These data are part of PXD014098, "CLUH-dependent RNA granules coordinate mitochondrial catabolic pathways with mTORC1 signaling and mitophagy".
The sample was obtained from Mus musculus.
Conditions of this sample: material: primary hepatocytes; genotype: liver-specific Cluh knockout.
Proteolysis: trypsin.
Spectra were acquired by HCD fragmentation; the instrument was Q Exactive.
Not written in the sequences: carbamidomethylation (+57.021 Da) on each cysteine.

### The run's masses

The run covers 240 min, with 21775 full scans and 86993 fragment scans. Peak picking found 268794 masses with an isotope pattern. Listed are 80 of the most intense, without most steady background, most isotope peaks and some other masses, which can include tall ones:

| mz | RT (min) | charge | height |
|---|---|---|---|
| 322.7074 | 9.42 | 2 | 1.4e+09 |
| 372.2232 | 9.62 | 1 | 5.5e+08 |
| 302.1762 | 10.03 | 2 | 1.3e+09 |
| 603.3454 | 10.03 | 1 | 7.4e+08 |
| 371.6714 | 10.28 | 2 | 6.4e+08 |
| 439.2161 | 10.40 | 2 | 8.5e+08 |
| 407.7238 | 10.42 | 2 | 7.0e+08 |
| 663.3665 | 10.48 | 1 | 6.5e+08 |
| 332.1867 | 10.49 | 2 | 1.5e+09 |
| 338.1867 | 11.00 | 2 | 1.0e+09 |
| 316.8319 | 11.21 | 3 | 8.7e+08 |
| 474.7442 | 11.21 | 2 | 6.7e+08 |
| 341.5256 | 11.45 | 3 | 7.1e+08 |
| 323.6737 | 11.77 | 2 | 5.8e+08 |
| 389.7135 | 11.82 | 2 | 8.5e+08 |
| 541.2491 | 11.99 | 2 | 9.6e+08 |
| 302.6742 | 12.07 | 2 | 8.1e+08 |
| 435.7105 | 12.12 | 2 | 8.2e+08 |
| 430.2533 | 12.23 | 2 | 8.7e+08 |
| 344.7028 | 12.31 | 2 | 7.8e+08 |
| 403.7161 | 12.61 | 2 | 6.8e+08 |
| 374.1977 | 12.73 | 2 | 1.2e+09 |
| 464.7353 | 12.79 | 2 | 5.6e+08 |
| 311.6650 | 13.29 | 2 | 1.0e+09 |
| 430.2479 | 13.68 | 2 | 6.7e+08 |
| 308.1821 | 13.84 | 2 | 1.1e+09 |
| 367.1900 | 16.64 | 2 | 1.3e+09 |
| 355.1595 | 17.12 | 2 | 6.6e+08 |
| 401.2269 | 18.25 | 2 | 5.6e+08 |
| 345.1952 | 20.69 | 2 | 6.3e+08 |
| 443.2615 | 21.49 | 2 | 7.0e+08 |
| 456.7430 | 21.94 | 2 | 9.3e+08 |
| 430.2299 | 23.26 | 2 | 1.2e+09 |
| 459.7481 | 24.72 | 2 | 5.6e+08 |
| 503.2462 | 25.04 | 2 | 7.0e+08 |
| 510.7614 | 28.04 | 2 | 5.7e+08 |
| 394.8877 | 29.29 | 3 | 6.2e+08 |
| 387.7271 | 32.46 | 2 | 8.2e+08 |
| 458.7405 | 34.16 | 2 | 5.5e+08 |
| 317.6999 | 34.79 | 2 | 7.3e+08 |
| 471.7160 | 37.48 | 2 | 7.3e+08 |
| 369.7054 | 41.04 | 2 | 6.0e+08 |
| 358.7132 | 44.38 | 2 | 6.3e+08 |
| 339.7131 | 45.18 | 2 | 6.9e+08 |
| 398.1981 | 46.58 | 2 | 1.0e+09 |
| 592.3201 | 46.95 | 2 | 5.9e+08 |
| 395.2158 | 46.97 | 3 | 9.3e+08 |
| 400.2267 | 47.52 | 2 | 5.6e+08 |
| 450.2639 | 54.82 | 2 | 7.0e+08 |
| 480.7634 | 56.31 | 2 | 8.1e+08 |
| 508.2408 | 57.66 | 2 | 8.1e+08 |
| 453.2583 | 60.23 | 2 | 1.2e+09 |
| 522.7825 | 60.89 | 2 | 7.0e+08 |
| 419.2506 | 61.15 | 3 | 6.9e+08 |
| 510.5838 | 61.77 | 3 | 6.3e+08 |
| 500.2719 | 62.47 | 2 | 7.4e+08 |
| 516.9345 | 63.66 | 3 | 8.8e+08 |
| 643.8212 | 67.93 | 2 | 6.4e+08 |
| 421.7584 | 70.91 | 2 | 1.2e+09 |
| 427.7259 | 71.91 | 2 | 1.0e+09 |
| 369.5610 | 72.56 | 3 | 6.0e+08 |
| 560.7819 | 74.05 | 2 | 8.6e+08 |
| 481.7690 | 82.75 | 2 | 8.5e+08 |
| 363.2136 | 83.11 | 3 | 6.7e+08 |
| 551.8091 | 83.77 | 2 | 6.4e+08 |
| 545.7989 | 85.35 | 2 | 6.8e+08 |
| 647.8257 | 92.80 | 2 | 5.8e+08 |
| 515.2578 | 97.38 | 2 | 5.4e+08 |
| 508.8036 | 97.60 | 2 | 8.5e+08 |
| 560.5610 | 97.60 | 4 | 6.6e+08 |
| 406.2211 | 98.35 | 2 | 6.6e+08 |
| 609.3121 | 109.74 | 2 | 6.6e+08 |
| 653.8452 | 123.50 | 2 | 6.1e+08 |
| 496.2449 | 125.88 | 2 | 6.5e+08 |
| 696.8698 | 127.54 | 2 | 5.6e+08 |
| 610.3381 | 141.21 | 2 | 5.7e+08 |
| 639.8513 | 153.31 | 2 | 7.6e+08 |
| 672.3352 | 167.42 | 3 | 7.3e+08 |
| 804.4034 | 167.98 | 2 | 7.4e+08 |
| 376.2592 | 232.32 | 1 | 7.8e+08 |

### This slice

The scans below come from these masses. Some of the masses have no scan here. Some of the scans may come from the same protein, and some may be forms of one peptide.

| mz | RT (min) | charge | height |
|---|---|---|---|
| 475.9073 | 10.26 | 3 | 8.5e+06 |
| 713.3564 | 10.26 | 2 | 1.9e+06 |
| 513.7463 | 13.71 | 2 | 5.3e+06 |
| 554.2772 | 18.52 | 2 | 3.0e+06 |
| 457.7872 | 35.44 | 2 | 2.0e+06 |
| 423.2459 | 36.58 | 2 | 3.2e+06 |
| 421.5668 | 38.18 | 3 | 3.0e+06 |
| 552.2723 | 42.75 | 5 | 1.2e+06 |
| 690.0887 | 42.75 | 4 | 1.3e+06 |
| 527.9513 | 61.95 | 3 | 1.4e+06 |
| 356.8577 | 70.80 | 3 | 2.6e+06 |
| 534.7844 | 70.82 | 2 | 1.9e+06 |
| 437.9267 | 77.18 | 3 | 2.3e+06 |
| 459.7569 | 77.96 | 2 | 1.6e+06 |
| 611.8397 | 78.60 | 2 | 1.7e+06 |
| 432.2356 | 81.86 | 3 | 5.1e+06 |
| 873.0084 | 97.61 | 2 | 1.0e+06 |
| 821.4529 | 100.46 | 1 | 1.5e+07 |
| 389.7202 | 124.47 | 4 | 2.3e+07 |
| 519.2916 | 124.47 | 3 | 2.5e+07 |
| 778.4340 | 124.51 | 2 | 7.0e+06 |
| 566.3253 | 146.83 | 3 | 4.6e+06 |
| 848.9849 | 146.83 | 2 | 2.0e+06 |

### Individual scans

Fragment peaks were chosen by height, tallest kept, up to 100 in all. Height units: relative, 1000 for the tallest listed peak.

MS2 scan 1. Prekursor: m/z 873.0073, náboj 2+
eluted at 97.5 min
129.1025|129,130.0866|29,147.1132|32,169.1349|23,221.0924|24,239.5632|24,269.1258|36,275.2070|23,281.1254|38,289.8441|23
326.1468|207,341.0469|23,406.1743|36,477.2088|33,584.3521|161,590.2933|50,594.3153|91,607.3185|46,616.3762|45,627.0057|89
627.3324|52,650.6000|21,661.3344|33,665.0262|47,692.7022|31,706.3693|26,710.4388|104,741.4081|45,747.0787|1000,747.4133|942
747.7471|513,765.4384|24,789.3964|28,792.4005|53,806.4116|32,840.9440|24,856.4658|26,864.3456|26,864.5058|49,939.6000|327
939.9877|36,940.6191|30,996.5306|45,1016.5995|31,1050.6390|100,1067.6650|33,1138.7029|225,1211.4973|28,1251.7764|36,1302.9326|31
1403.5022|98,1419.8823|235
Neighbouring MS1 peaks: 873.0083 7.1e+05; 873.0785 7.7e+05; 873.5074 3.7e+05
Ion assignments: -
Ranking: no reliable match

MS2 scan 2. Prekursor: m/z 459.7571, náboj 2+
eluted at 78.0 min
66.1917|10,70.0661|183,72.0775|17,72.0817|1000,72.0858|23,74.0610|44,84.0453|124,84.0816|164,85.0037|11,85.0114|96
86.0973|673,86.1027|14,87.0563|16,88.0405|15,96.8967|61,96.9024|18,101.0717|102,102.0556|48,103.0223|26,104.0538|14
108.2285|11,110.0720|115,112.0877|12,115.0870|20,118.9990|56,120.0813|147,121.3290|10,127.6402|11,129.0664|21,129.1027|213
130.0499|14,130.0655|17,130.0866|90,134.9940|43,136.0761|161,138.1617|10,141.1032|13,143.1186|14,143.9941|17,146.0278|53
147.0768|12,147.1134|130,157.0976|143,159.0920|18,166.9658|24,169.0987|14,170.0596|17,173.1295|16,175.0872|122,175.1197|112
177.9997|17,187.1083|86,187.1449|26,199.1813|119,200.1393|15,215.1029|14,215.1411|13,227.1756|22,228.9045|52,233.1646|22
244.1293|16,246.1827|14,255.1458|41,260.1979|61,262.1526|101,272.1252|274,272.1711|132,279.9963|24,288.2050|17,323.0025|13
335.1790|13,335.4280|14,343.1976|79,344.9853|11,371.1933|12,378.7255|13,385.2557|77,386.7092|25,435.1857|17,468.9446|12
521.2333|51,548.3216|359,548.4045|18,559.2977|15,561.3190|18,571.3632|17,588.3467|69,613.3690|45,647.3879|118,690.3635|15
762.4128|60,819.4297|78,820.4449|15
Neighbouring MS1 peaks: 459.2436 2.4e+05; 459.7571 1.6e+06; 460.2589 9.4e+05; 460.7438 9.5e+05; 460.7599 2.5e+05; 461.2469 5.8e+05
Ion assignments:
m/z 70.0661: imm(P)
m/z 72.0817: imm(V)
m/z 86.0973: imm(L/I)
m/z 88.0405: imm(D)
m/z 112.0877: imm(R-NH3)
m/z 129.1027: a_2
m/z 136.0761: imm(Y)
m/z 157.0976: b_2
m/z 175.1197: y_1
m/z 187.1083: int(DV-CO)
m/z 215.1029: int(DV)
m/z 244.1293: a_3
m/z 255.1458: y_2-NH3
m/z 272.1252: b_3
m/z 272.1711: y_2
m/z 343.1976: a_4
m/z 371.1933: b_4
m/z 385.2557: y_3
m/z 435.1857: int(GDVY)
m/z 548.3216: y_4
m/z 647.3879: y_5
m/z 762.4128: y_6
m/z 819.4297: y_7
Ranking:
- VGDVYIPR (confidence 99%)
Protein: Serine/arginine-rich splicing factor 2 (Srsf2, Q62093)

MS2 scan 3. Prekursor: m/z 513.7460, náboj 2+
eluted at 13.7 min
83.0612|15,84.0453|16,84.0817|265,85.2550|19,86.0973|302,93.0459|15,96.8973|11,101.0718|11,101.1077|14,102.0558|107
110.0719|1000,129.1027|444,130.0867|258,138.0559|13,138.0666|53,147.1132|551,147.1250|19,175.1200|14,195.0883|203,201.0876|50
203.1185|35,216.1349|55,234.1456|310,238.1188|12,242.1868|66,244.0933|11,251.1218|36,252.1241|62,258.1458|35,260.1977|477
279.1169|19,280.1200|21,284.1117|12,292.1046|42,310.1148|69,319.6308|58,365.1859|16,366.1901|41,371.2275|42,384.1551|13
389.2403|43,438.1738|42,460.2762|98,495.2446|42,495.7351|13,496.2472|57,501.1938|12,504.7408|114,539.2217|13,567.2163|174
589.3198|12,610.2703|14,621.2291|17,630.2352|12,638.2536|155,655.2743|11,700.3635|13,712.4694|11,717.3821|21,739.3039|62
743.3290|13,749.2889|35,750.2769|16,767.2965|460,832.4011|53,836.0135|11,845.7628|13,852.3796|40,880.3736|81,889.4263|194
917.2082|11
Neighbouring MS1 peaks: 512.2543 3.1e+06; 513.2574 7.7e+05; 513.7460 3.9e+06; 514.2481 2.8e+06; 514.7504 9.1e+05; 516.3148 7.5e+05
Ion assignments:
m/z 84.0453: imm(E-H2O)
m/z 84.0817: imm(K-NH3)
m/z 86.0973: imm(L/I)
m/z 101.0718: imm(Q)
m/z 101.1077: imm(K)
m/z 102.0558: imm(E)
m/z 110.0719: imm(H)
m/z 129.1027: y_1-H2O
m/z 130.0867: y_1-NH3
m/z 147.1132: y_1
m/z 195.0883: b_2
m/z 201.0876: int(EA)
m/z 242.1868: y_2-H2O
m/z 244.0933: int(DQ)
m/z 260.1977: y_2
m/z 284.1117: b_5++
m/z 292.1046: b_3-H2O
m/z 310.1148: b_3
m/z 319.6308: b_6++
m/z 371.2275: y_3-H2O
m/z 384.1551: b_7++
m/z 389.2403: y_3
m/z 438.1738: b_4
m/z 460.2762: y_4
m/z 504.7408: precursor-H2O++
m/z 539.2217: a_5
m/z 567.2163: b_5
m/z 589.3198: y_5
m/z 621.2291: b_6-NH3
m/z 638.2536: b_6
m/z 717.3821: y_6
m/z 739.3039: a_7
m/z 749.2889: b_7-H2O
m/z 750.2769: b_7-NH3
m/z 767.2965: b_7
m/z 832.4011: y_7
m/z 852.3796: a_8
m/z 880.3736: b_8
m/z 889.4263: y_8
Ranking:
- HGDQEAELK (confidence 99%)
Protein: E3 ubiquitin-protein ligase RNF213 (Rnf213, E9Q555)

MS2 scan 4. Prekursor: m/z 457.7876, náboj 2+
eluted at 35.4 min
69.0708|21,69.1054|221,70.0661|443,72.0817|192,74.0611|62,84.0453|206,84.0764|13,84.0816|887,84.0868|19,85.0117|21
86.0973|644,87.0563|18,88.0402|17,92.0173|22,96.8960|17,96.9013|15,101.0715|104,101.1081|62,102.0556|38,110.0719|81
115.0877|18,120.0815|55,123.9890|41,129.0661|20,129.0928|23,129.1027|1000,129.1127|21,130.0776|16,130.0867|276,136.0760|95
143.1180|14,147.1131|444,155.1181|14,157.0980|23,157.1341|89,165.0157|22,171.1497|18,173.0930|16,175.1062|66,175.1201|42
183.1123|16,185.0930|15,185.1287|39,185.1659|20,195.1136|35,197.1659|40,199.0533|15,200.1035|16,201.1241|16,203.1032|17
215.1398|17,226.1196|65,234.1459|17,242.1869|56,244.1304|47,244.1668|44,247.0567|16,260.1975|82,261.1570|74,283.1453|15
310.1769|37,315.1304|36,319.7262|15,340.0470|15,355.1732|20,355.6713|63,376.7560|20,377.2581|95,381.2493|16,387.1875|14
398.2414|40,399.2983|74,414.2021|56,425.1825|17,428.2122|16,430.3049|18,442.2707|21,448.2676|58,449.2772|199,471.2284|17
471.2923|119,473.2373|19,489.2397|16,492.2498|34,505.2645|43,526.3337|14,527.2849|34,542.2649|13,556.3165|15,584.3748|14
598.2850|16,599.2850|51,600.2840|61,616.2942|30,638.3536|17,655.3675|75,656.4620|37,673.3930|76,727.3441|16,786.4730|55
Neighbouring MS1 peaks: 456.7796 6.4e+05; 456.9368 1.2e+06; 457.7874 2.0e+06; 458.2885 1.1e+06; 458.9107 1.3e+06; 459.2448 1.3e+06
Ion assignments:
m/z 72.0817: imm(V)
m/z 84.0453: imm(E-H2O)
m/z 84.0816: imm(K-NH3)
m/z 86.0973: imm(L/I)
m/z 87.0563: imm(N)
m/z 101.1081: a_1
m/z 102.0556: imm(E)
m/z 129.1027: y_1-H2O
m/z 130.0867: y_1-NH3
m/z 147.1131: y_1
m/z 242.1869: b_2
m/z 260.1975: y_2
m/z 315.1304: int(NEA)
m/z 414.2021: int(NEAV)
m/z 428.2122: int(LNEA)
m/z 430.3049: y_4
m/z 449.2772: precursor-NH3++
m/z 556.3165: b_5
m/z 638.3536: b_6-NH3
m/z 673.3930: y_6
m/z 786.4730: y_7
Ranking:
- KLNEAVIK (confidence 98%)
Protein: E3 ubiquitin-protein ligase RNF213 (Rnf213, E9Q555)

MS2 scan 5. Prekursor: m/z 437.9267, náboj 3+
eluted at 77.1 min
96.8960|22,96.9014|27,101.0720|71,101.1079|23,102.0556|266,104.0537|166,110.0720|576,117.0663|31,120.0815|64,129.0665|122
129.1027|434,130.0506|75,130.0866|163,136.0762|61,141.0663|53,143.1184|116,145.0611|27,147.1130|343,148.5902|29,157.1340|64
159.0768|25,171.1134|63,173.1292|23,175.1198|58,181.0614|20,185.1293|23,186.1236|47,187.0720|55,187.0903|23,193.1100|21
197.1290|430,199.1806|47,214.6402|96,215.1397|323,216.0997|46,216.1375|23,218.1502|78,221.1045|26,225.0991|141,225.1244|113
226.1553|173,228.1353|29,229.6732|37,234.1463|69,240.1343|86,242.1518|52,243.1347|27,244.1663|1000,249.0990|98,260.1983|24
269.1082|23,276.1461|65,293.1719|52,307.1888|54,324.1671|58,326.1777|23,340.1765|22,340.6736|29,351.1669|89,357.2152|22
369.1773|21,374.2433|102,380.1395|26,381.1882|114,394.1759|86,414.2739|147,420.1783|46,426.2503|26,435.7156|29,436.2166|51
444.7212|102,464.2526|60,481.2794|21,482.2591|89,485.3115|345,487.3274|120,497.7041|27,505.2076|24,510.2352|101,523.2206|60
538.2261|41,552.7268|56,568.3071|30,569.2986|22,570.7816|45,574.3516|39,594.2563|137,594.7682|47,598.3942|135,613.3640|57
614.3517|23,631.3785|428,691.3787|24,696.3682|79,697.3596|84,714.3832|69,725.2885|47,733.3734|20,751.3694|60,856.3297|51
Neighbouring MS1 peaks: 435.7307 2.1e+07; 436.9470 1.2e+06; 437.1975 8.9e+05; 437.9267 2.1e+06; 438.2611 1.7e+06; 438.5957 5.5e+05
Ion assignments:
m/z 101.0720: a_1
m/z 101.1079: imm(K)
m/z 102.0556: imm(E)
m/z 120.0815: b_2-H2O++
m/z 129.1027: y_1-H2O
m/z 130.0866: y_1-NH3
m/z 147.1130: y_1
m/z 226.1553: y_2-H2O
m/z 240.1343: b_2-NH3
m/z 242.1518: int(LAG)
m/z 244.1663: y_2
m/z 414.2739: y_4
m/z 481.2794: b_4-H2O
m/z 482.2591: b_4-NH3
m/z 485.3115: y_5
m/z 568.3071: b_5-H2O
m/z 569.2986: b_5-NH3
m/z 598.3942: y_6
m/z 696.3682: b_6-H2O
m/z 697.3596: b_6-NH3
m/z 714.3832: b_6
Ranking:
- QKLESQLAGIPK (confidence 90%)
Protein: ATP-binding cassette sub-family D member 2 (Abcd2, Q61285)
Likely also present: HSVGELQHMMAECSK, 4+, precursor 436.70. Ions: b_2 225.0991, y_2 234.1463, b_3 324.1671, b_4 381.1882, y_3 394.1759, b_5 510.2352, y_4 523.2206, y_5 594.2563

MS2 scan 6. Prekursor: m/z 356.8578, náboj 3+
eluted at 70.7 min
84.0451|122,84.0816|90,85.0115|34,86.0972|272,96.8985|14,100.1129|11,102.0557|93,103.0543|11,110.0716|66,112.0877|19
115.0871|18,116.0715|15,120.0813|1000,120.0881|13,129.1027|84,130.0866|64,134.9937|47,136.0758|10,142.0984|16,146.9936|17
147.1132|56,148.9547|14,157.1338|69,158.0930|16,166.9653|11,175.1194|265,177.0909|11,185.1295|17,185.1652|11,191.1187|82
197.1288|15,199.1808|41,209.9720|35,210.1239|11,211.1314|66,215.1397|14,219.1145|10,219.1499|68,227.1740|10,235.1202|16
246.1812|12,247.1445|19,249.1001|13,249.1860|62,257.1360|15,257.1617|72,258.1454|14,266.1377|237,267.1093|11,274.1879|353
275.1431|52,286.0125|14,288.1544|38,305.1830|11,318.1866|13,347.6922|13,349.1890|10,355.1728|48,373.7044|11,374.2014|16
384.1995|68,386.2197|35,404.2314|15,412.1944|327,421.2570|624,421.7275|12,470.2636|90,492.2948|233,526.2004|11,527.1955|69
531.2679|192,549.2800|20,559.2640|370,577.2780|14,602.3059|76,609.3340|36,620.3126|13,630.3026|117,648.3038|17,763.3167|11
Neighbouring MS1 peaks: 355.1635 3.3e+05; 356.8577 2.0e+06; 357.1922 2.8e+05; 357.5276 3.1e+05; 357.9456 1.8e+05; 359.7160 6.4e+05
Ion assignments:
m/z 84.0451: imm(E-H2O)
m/z 102.0557: a_1
m/z 112.0877: imm(R-NH3)
m/z 120.0813: imm(F)
m/z 158.0930: y_1-NH3
m/z 175.1194: y_1
m/z 191.1187: int(FA-CO)
m/z 211.1314: y_3++
m/z 219.1145: int(FA)
m/z 219.1499: int(FV-CO)
m/z 247.1445: int(FV)
m/z 257.1617: y_2-NH3
m/z 274.1879: y_2
m/z 355.1728: b_3-H2O
m/z 404.2314: y_3-NH3
m/z 412.1944: b_4-H2O
m/z 421.2570: y_3
m/z 470.2636: y_8++
m/z 492.2948: y_4
m/z 549.2800: a_5
m/z 559.2640: b_5-H2O
m/z 577.2780: b_5
m/z 630.3026: b_6-H2O
Ranking:
- ESRGFAFVR (confidence 99%)
Protein: Serine/arginine-rich splicing factor 2 (Srsf2, Q62093)

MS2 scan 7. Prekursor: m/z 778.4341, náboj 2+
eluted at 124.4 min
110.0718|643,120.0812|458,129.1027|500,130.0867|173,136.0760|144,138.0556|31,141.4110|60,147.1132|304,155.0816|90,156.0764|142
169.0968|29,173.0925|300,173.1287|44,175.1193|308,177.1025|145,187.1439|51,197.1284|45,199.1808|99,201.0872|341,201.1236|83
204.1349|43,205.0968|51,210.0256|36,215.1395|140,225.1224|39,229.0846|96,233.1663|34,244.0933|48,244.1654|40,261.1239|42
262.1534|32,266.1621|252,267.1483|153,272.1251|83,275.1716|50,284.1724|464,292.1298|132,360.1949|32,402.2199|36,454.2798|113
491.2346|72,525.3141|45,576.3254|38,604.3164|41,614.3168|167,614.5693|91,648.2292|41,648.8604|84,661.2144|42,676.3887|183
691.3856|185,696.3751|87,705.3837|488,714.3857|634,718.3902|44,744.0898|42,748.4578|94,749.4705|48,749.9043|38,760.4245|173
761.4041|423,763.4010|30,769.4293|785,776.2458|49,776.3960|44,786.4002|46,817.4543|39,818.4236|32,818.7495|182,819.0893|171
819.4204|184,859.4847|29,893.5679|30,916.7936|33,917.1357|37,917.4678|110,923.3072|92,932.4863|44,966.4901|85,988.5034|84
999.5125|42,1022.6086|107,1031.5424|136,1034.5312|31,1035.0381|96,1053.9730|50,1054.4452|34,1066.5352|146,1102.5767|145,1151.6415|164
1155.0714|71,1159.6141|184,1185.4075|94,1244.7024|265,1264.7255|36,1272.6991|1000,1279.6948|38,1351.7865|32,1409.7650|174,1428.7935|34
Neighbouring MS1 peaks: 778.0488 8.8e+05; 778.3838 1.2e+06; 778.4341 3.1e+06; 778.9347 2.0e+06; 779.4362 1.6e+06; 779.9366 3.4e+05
Ion assignments:
m/z 110.0718: imm(H)
m/z 120.0812: imm(F)
m/z 129.1027: y_1-H2O
m/z 130.0867: y_1-NH3
m/z 147.1132: y_1
m/z 173.1287: int(SL-CO)
m/z 177.1025: a_2
m/z 201.1236: int(SL)
m/z 205.0968: b_2
m/z 266.1621: y_2-H2O
m/z 267.1483: y_2-NH3
m/z 284.1724: y_2
m/z 292.1298: b_3
m/z 454.2798: y_4
m/z 525.3141: y_5
m/z 576.3254: y_10++
m/z 676.3887: y_12++
m/z 696.3751: b_13-H2O++
m/z 705.3837: b_13++
m/z 769.4293: precursor-H2O++
m/z 776.3960: b_7
m/z 893.5679: y_8
m/z 932.4863: b_8
m/z 1022.6086: y_9
m/z 1031.5424: b_9
m/z 1102.5767: b_10
m/z 1151.6415: y_10
m/z 1159.6141: b_11
m/z 1244.7024: a_12
m/z 1264.7255: y_11
m/z 1272.6991: b_12
m/z 1351.7865: y_12
m/z 1409.7650: b_13
Ranking:
- GFSLEELRVAGIHK (confidence 99%)
Protein: Large ribosomal subunit protein eL13 (Rpl13, P47963)

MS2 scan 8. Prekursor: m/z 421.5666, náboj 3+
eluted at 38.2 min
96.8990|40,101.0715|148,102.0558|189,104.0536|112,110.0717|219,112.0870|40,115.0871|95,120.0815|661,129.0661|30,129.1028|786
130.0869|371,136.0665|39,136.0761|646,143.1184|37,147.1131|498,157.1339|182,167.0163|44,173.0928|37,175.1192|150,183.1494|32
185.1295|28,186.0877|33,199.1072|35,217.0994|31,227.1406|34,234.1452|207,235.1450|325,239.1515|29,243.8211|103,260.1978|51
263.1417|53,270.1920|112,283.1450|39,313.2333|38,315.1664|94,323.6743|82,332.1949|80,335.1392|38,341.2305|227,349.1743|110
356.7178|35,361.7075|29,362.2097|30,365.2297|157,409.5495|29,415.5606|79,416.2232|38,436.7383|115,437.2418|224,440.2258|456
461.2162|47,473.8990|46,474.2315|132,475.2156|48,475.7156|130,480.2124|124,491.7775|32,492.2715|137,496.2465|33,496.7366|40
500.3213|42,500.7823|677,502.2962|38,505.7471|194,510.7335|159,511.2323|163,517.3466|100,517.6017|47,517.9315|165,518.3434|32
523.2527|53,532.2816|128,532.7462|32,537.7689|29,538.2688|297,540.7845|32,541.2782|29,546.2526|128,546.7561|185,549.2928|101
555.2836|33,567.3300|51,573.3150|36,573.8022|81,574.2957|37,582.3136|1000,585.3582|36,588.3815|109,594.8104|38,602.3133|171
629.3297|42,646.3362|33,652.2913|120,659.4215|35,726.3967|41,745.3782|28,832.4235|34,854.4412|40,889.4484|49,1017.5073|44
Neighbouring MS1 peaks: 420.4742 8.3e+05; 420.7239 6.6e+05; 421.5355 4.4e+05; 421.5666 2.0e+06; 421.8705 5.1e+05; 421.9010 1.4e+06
Ion assignments:
m/z 101.0715: imm(Q)
m/z 102.0558: imm(E)
m/z 112.0870: imm(R-NH3)
m/z 129.1028: y_1-H2O
m/z 130.0869: y_1-NH3
m/z 136.0761: imm(Y)
m/z 147.1131: y_1
m/z 235.1450: a_2
m/z 263.1417: b_2
m/z 315.1664: y_3-NH3
m/z 332.1949: y_3
m/z 362.2097: b_3
m/z 415.5606: precursor-H2O+++
m/z 491.7775: y_10-H2O++
m/z 492.2715: y_10-NH3++
m/z 500.7823: y_10++
m/z 502.2962: y_5
m/z 573.3150: y_11-H2O++
m/z 573.8022: y_11-NH3++
m/z 582.3136: y_11++
m/z 745.3782: y_8
Ranking:
- VYVRGGEGLGQK (confidence 85%)
Protein: E3 ubiquitin-protein ligase RNF213 (Rnf213, E9Q555)

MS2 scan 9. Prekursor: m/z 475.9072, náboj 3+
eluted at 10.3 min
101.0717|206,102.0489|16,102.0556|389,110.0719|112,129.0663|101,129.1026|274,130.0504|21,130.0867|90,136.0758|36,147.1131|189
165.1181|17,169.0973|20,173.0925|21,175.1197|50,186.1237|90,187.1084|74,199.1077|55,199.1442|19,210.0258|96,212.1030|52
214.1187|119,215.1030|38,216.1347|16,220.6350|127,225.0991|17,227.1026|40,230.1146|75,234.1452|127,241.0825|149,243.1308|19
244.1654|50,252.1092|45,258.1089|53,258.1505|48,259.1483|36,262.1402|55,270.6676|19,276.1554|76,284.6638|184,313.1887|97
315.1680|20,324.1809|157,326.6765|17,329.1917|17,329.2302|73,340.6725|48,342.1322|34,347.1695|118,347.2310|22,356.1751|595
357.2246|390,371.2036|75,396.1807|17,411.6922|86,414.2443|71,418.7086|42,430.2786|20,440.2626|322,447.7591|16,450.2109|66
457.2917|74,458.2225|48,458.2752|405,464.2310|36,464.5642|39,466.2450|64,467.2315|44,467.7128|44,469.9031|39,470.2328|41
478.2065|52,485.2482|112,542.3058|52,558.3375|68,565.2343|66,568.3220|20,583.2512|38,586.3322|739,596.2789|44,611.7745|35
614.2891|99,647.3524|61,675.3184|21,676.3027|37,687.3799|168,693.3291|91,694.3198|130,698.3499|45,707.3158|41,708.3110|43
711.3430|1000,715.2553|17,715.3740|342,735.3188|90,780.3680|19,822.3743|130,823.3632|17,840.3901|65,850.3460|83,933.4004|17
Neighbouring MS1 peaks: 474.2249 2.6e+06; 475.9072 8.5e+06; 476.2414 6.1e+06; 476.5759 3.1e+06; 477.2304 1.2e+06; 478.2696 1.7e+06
Ion assignments:
m/z 101.0717: imm(Q)
m/z 102.0556: imm(E)
m/z 110.0719: imm(H)
m/z 129.1026: y_1-H2O
m/z 130.0867: y_1-NH3
m/z 147.1131: y_1
m/z 199.1077: int(EP-CO)
m/z 212.1030: int(TQ-H2O)
m/z 216.1347: y_2-H2O
m/z 220.6350: b_4-H2O++
m/z 225.0991: int(HS)
m/z 227.1026: int(EP)
m/z 230.1146: int(TQ)
m/z 234.1452: y_2
m/z 243.1308: y_4++
m/z 252.1092: int(NH)
m/z 258.1089: int(QE)
m/z 284.6638: b_5-H2O++
m/z 329.2302: a_3
m/z 347.1695: y_6-H2O++
m/z 356.1751: y_6++
m/z 357.2246: b_3
m/z 371.2036: y_3
m/z 411.6922: y_7-H2O++
m/z 430.2786: a_4
m/z 440.2626: b_4-H2O
m/z 458.2225: int(VTQE)
m/z 458.2752: b_4
m/z 469.9031: precursor-H2O+++
m/z 470.2328: precursor-NH3+++
m/z 478.2065: int(PENH)
m/z 485.2482: y_4
m/z 558.3375: a_5
m/z 565.2343: int(PENHS)
m/z 568.3220: b_5-H2O
m/z 586.3322: b_5
m/z 596.2789: y_5-H2O
m/z 614.2891: y_5
m/z 687.3799: a_6
m/z 693.3291: y_6-H2O
m/z 694.3198: y_6-NH3
m/z 698.3499: b_6-NH3
m/z 711.3430: y_6
m/z 715.3740: b_6
m/z 822.3743: y_7-H2O
m/z 823.3632: y_7-NH3
m/z 840.3901: y_7
Ranking:
- RTVTQEPENHSK (confidence 99%)
Protein: ATP-binding cassette sub-family D member 2 (Abcd2, Q61285)

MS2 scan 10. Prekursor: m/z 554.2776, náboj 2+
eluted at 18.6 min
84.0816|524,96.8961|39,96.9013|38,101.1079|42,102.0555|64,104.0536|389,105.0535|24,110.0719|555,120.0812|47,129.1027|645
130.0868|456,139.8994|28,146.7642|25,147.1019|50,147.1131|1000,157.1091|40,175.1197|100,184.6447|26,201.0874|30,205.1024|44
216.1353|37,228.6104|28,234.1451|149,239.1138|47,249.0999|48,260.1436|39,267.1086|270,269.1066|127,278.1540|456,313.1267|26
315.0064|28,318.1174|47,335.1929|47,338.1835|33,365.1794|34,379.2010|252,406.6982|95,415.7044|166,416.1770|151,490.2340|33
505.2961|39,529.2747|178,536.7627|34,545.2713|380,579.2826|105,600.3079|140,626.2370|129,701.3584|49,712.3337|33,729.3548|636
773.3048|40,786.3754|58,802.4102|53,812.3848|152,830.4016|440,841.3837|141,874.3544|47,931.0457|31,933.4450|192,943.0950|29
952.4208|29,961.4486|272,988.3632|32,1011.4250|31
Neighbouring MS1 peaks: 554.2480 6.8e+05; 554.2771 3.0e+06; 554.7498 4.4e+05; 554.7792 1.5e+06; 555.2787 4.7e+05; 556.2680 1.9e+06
Ion assignments:
m/z 84.0816: imm(K-NH3)
m/z 101.1079: imm(K)
m/z 102.0555: imm(E)
m/z 104.0536: imm(M)
m/z 129.1027: y_1-H2O
m/z 130.0868: y_1-NH3
m/z 147.1131: y_1
m/z 201.0874: int(EA)
m/z 260.1436: y_2-H2O
m/z 278.1540: y_2
m/z 365.1794: b_7++
m/z 379.2010: y_3
m/z 406.6982: b_8-H2O++
m/z 415.7044: b_8++
m/z 490.2340: y_4-H2O
m/z 529.2747: b_5
m/z 545.2713: precursor-H2O++
m/z 579.2826: y_5
m/z 600.3079: b_6
m/z 701.3584: a_7
m/z 712.3337: b_7-NH3
m/z 729.3548: b_7
m/z 802.4102: a_8
m/z 812.3848: b_8-H2O
m/z 830.4016: b_8
m/z 933.4450: y_9-H2O
m/z 961.4486: b_9
Ranking:
- RGSVEAETMK (confidence 99%)
Protein: E3 ubiquitin-protein ligase RNF213 (Rnf213, E9Q555)

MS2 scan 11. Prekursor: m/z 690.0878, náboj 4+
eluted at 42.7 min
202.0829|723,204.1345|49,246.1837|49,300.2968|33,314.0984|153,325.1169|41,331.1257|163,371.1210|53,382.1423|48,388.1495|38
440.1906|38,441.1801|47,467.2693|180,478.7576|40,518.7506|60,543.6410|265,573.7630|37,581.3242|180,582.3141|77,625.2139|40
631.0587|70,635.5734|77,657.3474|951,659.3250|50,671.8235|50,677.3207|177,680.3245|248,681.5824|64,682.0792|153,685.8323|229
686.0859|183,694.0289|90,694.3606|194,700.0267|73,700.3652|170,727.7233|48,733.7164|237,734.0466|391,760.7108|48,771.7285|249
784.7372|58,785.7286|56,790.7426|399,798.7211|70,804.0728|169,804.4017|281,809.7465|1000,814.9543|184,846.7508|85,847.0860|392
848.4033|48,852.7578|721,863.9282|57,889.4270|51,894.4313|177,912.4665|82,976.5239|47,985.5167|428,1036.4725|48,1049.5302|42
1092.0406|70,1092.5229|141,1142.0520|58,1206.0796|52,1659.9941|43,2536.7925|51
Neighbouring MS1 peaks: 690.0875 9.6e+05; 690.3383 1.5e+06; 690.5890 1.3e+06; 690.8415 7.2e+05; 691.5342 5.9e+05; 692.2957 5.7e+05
Ion assignments:
m/z 202.0829: b_2
m/z 246.1837: y_2
m/z 314.0984: b_3-NH3
m/z 331.1257: b_3
m/z 371.1210: b_4-NH3
m/z 388.1495: b_4
m/z 467.2693: y_9++
m/z 543.6410: y_15+++
m/z 657.3474: y_18+++
m/z 685.8323: precursor-NH3++++
m/z 686.0859: precursor-NH3++++ isotope
m/z 700.0267: y_19+++
m/z 700.3652: y_19+++ isotope
m/z 733.7164: y_20+++
m/z 734.0466: y_20+++ isotope
m/z 771.7285: y_21+++
m/z 790.7426: y_22+++
m/z 809.7465: y_23+++
m/z 814.9543: y_15++
m/z 852.7578: y_24+++
m/z 976.5239: y_18-H2O++
m/z 985.5167: y_18++
Ranking:
- SNEGGNTQPEDQRKPGEGRNFAAAVK (confidence 90%)
Protein: E3 ubiquitin-protein ligase RNF213 (Rnf213, E9Q555)

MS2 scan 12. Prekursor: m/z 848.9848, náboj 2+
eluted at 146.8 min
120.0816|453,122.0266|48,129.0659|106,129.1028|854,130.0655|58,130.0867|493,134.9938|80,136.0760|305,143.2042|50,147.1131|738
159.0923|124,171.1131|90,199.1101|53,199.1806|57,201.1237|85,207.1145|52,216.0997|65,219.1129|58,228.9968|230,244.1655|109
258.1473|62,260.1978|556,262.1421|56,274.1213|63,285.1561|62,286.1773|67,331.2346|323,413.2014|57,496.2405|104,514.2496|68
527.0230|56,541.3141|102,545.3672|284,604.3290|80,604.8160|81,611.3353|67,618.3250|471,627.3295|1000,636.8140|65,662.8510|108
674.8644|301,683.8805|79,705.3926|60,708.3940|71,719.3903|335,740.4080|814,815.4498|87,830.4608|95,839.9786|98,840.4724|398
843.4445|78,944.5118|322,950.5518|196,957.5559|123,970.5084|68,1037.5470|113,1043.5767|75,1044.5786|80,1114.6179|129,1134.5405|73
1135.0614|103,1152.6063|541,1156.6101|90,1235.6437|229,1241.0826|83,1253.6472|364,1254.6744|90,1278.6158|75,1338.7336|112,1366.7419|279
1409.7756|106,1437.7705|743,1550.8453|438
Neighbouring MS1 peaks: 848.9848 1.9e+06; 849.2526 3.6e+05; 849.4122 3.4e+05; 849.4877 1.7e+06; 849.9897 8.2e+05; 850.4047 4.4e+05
Ion assignments:
m/z 129.1028: y_1-H2O
m/z 130.0867: y_1-NH3
m/z 147.1131: y_1
m/z 201.1237: int(LS)
m/z 260.1978: y_2
m/z 285.1561: int(GNL)
m/z 286.1773: int(TLA)
m/z 331.2346: y_3
m/z 413.2014: int(PLSD)
m/z 514.2496: int(PLSDT)
m/z 545.3672: y_5
m/z 618.3250: b_12-H2O++
m/z 627.3295: b_6
m/z 674.8644: b_13-H2O++
m/z 683.8805: b_13++
m/z 705.3926: y_13-NH3++
m/z 719.3903: b_14++
m/z 740.4080: b_7
m/z 839.9786: precursor-H2O++
m/z 840.4724: precursor-NH3++
m/z 950.5518: b_9
m/z 957.5559: y_9
m/z 1152.6063: b_11
m/z 1235.6437: b_12-H2O
m/z 1253.6472: b_12
m/z 1338.7336: a_13
m/z 1366.7419: b_13
m/z 1409.7756: y_13-NH3
m/z 1437.7705: b_14
m/z 1550.8453: b_15
Ranking:
- RGGNLELPLSDTLAIK (confidence 99%)
Protein: ATP-binding cassette sub-family D member 2 (Abcd2, Q61285)
Likely also present: AAFGSFAVNGPTTLVDK, 2+, precursor 847.94. Ions: y_2 262.1421, y_8 830.4608, y_9 944.5118, y_10 1043.5767, y_11 1114.6179

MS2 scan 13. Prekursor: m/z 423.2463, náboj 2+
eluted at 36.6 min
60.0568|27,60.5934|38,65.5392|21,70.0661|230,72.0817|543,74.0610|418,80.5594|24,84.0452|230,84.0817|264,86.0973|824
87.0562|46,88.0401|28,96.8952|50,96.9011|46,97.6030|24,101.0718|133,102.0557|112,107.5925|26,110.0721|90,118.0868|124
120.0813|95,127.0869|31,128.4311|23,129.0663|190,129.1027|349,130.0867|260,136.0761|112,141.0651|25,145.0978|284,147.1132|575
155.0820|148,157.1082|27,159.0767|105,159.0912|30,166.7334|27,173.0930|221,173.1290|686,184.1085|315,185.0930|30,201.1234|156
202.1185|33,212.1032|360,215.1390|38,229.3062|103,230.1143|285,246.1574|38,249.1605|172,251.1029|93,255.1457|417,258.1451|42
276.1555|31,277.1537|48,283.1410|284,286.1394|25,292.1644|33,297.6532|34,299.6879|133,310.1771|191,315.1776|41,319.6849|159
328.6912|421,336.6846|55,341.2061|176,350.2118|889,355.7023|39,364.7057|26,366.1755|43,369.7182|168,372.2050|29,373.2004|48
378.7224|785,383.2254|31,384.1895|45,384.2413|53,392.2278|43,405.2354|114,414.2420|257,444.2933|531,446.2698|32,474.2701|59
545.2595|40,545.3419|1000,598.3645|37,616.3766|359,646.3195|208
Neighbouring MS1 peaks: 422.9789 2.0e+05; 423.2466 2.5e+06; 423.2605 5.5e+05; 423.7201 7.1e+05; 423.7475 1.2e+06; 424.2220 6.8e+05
Ion assignments:
m/z 72.0817: imm(V)
m/z 74.0610: a_1
m/z 84.0452: imm(Q-NH3)
m/z 84.0817: imm(K-NH3)
m/z 86.0973: imm(L/I)
m/z 101.0718: imm(Q)
m/z 129.1027: y_1-H2O
m/z 130.0867: y_1-NH3
m/z 147.1132: y_1
m/z 159.0912: imm(W)
m/z 202.1185: a_2
m/z 212.1032: b_2-H2O
m/z 230.1143: b_2
m/z 283.1410: b_3-H2O
m/z 414.2420: b_4
m/z 545.3419: y_4
m/z 616.3766: y_5
Ranking:
- TQALVWK (confidence 35%)
Protein: Isoform 2 of RILP-like protein 2 (Rilpl2, Q99LE1-2), if the peptide is right

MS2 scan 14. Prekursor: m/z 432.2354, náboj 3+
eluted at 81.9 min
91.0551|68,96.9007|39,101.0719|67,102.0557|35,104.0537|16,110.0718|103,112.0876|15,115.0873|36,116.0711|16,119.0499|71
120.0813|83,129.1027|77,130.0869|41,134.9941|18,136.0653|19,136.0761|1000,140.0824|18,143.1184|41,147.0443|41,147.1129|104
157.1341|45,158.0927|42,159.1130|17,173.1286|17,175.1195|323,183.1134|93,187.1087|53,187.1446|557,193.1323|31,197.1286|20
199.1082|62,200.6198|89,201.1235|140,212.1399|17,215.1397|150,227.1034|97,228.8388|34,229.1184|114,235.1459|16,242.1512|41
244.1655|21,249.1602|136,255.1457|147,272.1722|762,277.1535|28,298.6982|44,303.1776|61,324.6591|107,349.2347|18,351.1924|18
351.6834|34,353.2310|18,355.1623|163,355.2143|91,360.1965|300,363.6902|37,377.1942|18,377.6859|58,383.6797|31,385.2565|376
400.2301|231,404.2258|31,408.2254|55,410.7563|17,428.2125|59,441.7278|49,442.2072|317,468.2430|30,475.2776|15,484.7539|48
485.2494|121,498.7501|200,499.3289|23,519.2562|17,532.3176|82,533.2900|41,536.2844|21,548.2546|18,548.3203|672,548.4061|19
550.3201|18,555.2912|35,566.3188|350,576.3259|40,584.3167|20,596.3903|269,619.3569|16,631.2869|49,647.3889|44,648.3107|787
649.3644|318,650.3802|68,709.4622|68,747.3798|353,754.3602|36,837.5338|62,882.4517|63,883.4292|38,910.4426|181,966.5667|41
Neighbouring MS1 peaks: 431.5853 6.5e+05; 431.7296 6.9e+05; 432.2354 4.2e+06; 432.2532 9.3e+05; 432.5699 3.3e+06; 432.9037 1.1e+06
Relative to scan 2, this peptide measures about 376.18 Da heavier. Shared peaks include scan 2's y_1, y_2, y_3, y_4 and y_5. Shifted by that mass: scan 2's b_3 to 648.3107 (b_6 here), b_4 to 747.3798 (b_7 here).
Ion assignments:
m/z 112.0876: imm(R-NH3)
m/z 136.0761: imm(Y)
m/z 158.0927: y_1-NH3
m/z 175.1195: y_1
m/z 193.1323: y_3++
m/z 249.1602: int(YI-CO)
m/z 255.1457: y_2-NH3
m/z 272.1722: y_2
m/z 277.1535: int(YI)
m/z 324.6591: b_6++
m/z 377.1942: b_3
m/z 385.2565: y_3
m/z 548.3203: y_4
m/z 566.3188: y_10++
m/z 631.2869: b_6-NH3
m/z 647.3889: y_5
m/z 648.3107: b_6
m/z 747.3798: b_7
m/z 882.4517: a_8
m/z 910.4426: b_8
Ranking:
- YGRVGDVYIPR (confidence 99%)
Protein: Serine/arginine-rich splicing factor 2 (Srsf2, Q62093)

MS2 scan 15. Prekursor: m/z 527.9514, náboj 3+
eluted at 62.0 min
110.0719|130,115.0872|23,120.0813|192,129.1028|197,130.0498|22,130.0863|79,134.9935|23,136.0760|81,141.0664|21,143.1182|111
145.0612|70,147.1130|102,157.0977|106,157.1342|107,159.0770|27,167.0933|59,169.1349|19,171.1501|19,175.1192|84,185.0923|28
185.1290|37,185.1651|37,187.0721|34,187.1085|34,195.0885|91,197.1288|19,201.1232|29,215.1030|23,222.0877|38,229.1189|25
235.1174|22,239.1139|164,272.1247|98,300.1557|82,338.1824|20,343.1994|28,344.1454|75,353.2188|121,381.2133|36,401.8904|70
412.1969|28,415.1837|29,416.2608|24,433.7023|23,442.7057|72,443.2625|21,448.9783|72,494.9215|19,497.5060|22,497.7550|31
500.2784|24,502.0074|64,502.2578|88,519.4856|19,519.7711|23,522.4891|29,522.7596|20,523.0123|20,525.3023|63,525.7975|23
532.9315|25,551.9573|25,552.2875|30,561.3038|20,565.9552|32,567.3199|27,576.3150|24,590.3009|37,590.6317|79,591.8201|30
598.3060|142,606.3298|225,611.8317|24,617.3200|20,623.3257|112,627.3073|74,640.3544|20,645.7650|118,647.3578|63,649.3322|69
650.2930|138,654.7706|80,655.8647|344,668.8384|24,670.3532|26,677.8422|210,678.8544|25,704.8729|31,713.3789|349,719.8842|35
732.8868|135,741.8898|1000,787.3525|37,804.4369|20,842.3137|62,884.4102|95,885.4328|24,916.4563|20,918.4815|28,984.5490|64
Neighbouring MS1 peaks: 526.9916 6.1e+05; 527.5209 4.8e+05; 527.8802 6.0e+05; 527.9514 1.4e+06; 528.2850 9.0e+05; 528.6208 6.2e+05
Ion assignments:
m/z 129.1028: a_2
m/z 130.0863: y_1-NH3
m/z 136.0760: imm(Y)
m/z 147.1130: y_1
m/z 157.0977: b_2
m/z 272.1247: b_3
m/z 567.3199: y_4
m/z 606.3298: y_9++
m/z 647.3578: y_10-NH3++
m/z 655.8647: y_10++
m/z 713.3789: y_11++
m/z 732.8868: y_12-H2O++
m/z 741.8898: y_12++
m/z 918.4815: y_7-NH3
Ranking:
- VGDVYIPRDRYTK (confidence 99%)
Protein: Serine/arginine-rich splicing factor 2 (Srsf2, Q62093)

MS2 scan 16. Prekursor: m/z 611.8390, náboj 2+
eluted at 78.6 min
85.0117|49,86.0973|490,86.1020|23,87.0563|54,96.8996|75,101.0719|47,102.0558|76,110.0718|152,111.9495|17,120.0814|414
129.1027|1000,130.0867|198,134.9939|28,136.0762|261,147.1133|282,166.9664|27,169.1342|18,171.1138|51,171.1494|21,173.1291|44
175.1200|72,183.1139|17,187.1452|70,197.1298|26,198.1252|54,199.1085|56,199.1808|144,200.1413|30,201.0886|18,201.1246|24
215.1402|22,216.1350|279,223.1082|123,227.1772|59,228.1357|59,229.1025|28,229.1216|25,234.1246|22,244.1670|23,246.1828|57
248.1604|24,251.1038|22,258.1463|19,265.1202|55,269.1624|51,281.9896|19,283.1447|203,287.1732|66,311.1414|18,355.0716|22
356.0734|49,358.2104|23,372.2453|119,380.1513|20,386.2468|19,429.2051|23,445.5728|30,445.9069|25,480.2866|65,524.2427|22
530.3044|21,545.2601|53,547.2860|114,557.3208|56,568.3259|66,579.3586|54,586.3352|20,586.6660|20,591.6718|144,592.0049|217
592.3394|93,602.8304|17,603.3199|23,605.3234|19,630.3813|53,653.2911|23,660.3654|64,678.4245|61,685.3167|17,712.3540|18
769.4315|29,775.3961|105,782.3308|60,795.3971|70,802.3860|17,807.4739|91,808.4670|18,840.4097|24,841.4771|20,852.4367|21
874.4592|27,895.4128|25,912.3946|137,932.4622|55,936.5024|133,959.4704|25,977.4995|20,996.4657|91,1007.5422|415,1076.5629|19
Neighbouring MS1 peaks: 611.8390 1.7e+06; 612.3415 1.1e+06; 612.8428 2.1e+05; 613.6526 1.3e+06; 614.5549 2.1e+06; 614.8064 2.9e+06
Ion assignments:
m/z 102.0558: imm(E)
m/z 120.0814: imm(F)
m/z 129.1027: y_1-H2O
m/z 130.0867: y_1-NH3
m/z 147.1133: y_1
m/z 198.1252: b_2-H2O
m/z 199.1085: b_2-NH3
m/z 216.1350: b_2
m/z 246.1828: y_2
m/z 269.1624: b_3-H2O
m/z 287.1732: b_3
m/z 480.2866: y_4
m/z 545.2601: b_5
m/z 568.3259: y_10++
m/z 579.3586: y_5
m/z 602.8304: precursor-H2O++
m/z 603.3199: precursor-NH3++
m/z 678.4245: y_6
m/z 807.4739: y_7
m/z 936.5024: y_8
m/z 977.4995: b_9
m/z 1007.5422: y_9
m/z 1076.5629: b_10
Ranking:
- SKAEEVVSFVK (confidence 99%)
Protein: FUN14 domain-containing protein 2 (Fundc2, Q9D6K8)
Likely also present: LITLEEEM[+15.9949]TK, 2+, precursor 611.82. Ions: b_2 227.1772, y_2 248.1604, y_4 524.2427, y_6 782.3308, y_7 895.4128, y_8 996.4657

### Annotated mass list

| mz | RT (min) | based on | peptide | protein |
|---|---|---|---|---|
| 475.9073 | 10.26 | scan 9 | RTVTQEPENHSK | Abcd2 |
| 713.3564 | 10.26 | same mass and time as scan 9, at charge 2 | RTVTQEPENHSK | Abcd2 |
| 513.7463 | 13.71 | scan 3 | HGDQEAELK | Rnf213 |
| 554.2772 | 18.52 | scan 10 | RGSVEAETMK | Rnf213 |
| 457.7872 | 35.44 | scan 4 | KLNEAVIK | Rnf213 |
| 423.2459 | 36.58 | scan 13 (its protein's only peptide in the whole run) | TQALVWK (only a guess) | Rilpl2, if the peptide is right (rests on one peptide) |
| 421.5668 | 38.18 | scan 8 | VYVRGGEGLGQK | Rnf213 |
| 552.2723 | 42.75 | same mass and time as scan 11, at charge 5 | SNEGGNTQPEDQRKPGEGRNFAAAVK | Rnf213 |
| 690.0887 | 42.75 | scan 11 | SNEGGNTQPEDQRKPGEGRNFAAAVK | Rnf213 |
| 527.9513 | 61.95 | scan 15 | VGDVYIPRDRYTK | Srsf2 |
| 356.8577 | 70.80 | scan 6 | ESRGFAFVR | Srsf2 |
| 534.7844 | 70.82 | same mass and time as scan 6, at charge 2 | ESRGFAFVR | Srsf2 |
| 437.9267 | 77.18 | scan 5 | QKLESQLAGIPK | Abcd2 |
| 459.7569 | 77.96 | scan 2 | VGDVYIPR | Srsf2 |
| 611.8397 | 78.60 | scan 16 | SKAEEVVSFVK | Fundc2 |
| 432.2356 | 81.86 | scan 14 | YGRVGDVYIPR | Srsf2 |
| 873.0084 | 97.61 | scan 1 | no label | - |
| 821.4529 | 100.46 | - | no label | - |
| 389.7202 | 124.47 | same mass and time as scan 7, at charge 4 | GFSLEELRVAGIHK | Rpl13 |
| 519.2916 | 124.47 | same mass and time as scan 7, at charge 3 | GFSLEELRVAGIHK | Rpl13 |
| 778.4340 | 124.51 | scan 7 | GFSLEELRVAGIHK | Rpl13 |
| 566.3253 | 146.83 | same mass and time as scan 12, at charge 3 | RGGNLELPLSDTLAIK | Abcd2 |
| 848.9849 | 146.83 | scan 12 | RGGNLELPLSDTLAIK | Abcd2 |

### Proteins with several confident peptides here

- Scans 2, 6, 14 and 15: 4 peptides of Serine/arginine-rich splicing factor 2 (Srsf2, Q62093). These scans cover residues 37-61 of its 221 residues.
- Scans 3, 4, 8, 10 and 11: 5 peptides of E3 ubiquitin-protein ligase RNF213 (Rnf213, E9Q555). These scans cover residues 280-288, 298-323, 369-380, 1167-1174 and 2399-2408 of its 5148 residues.
- Scans 5, 9 and 12: 3 peptides of ATP-binding cassette sub-family D member 2 (Abcd2, Q61285). These scans cover residues 442-469 and 702-713 of its 741 residues.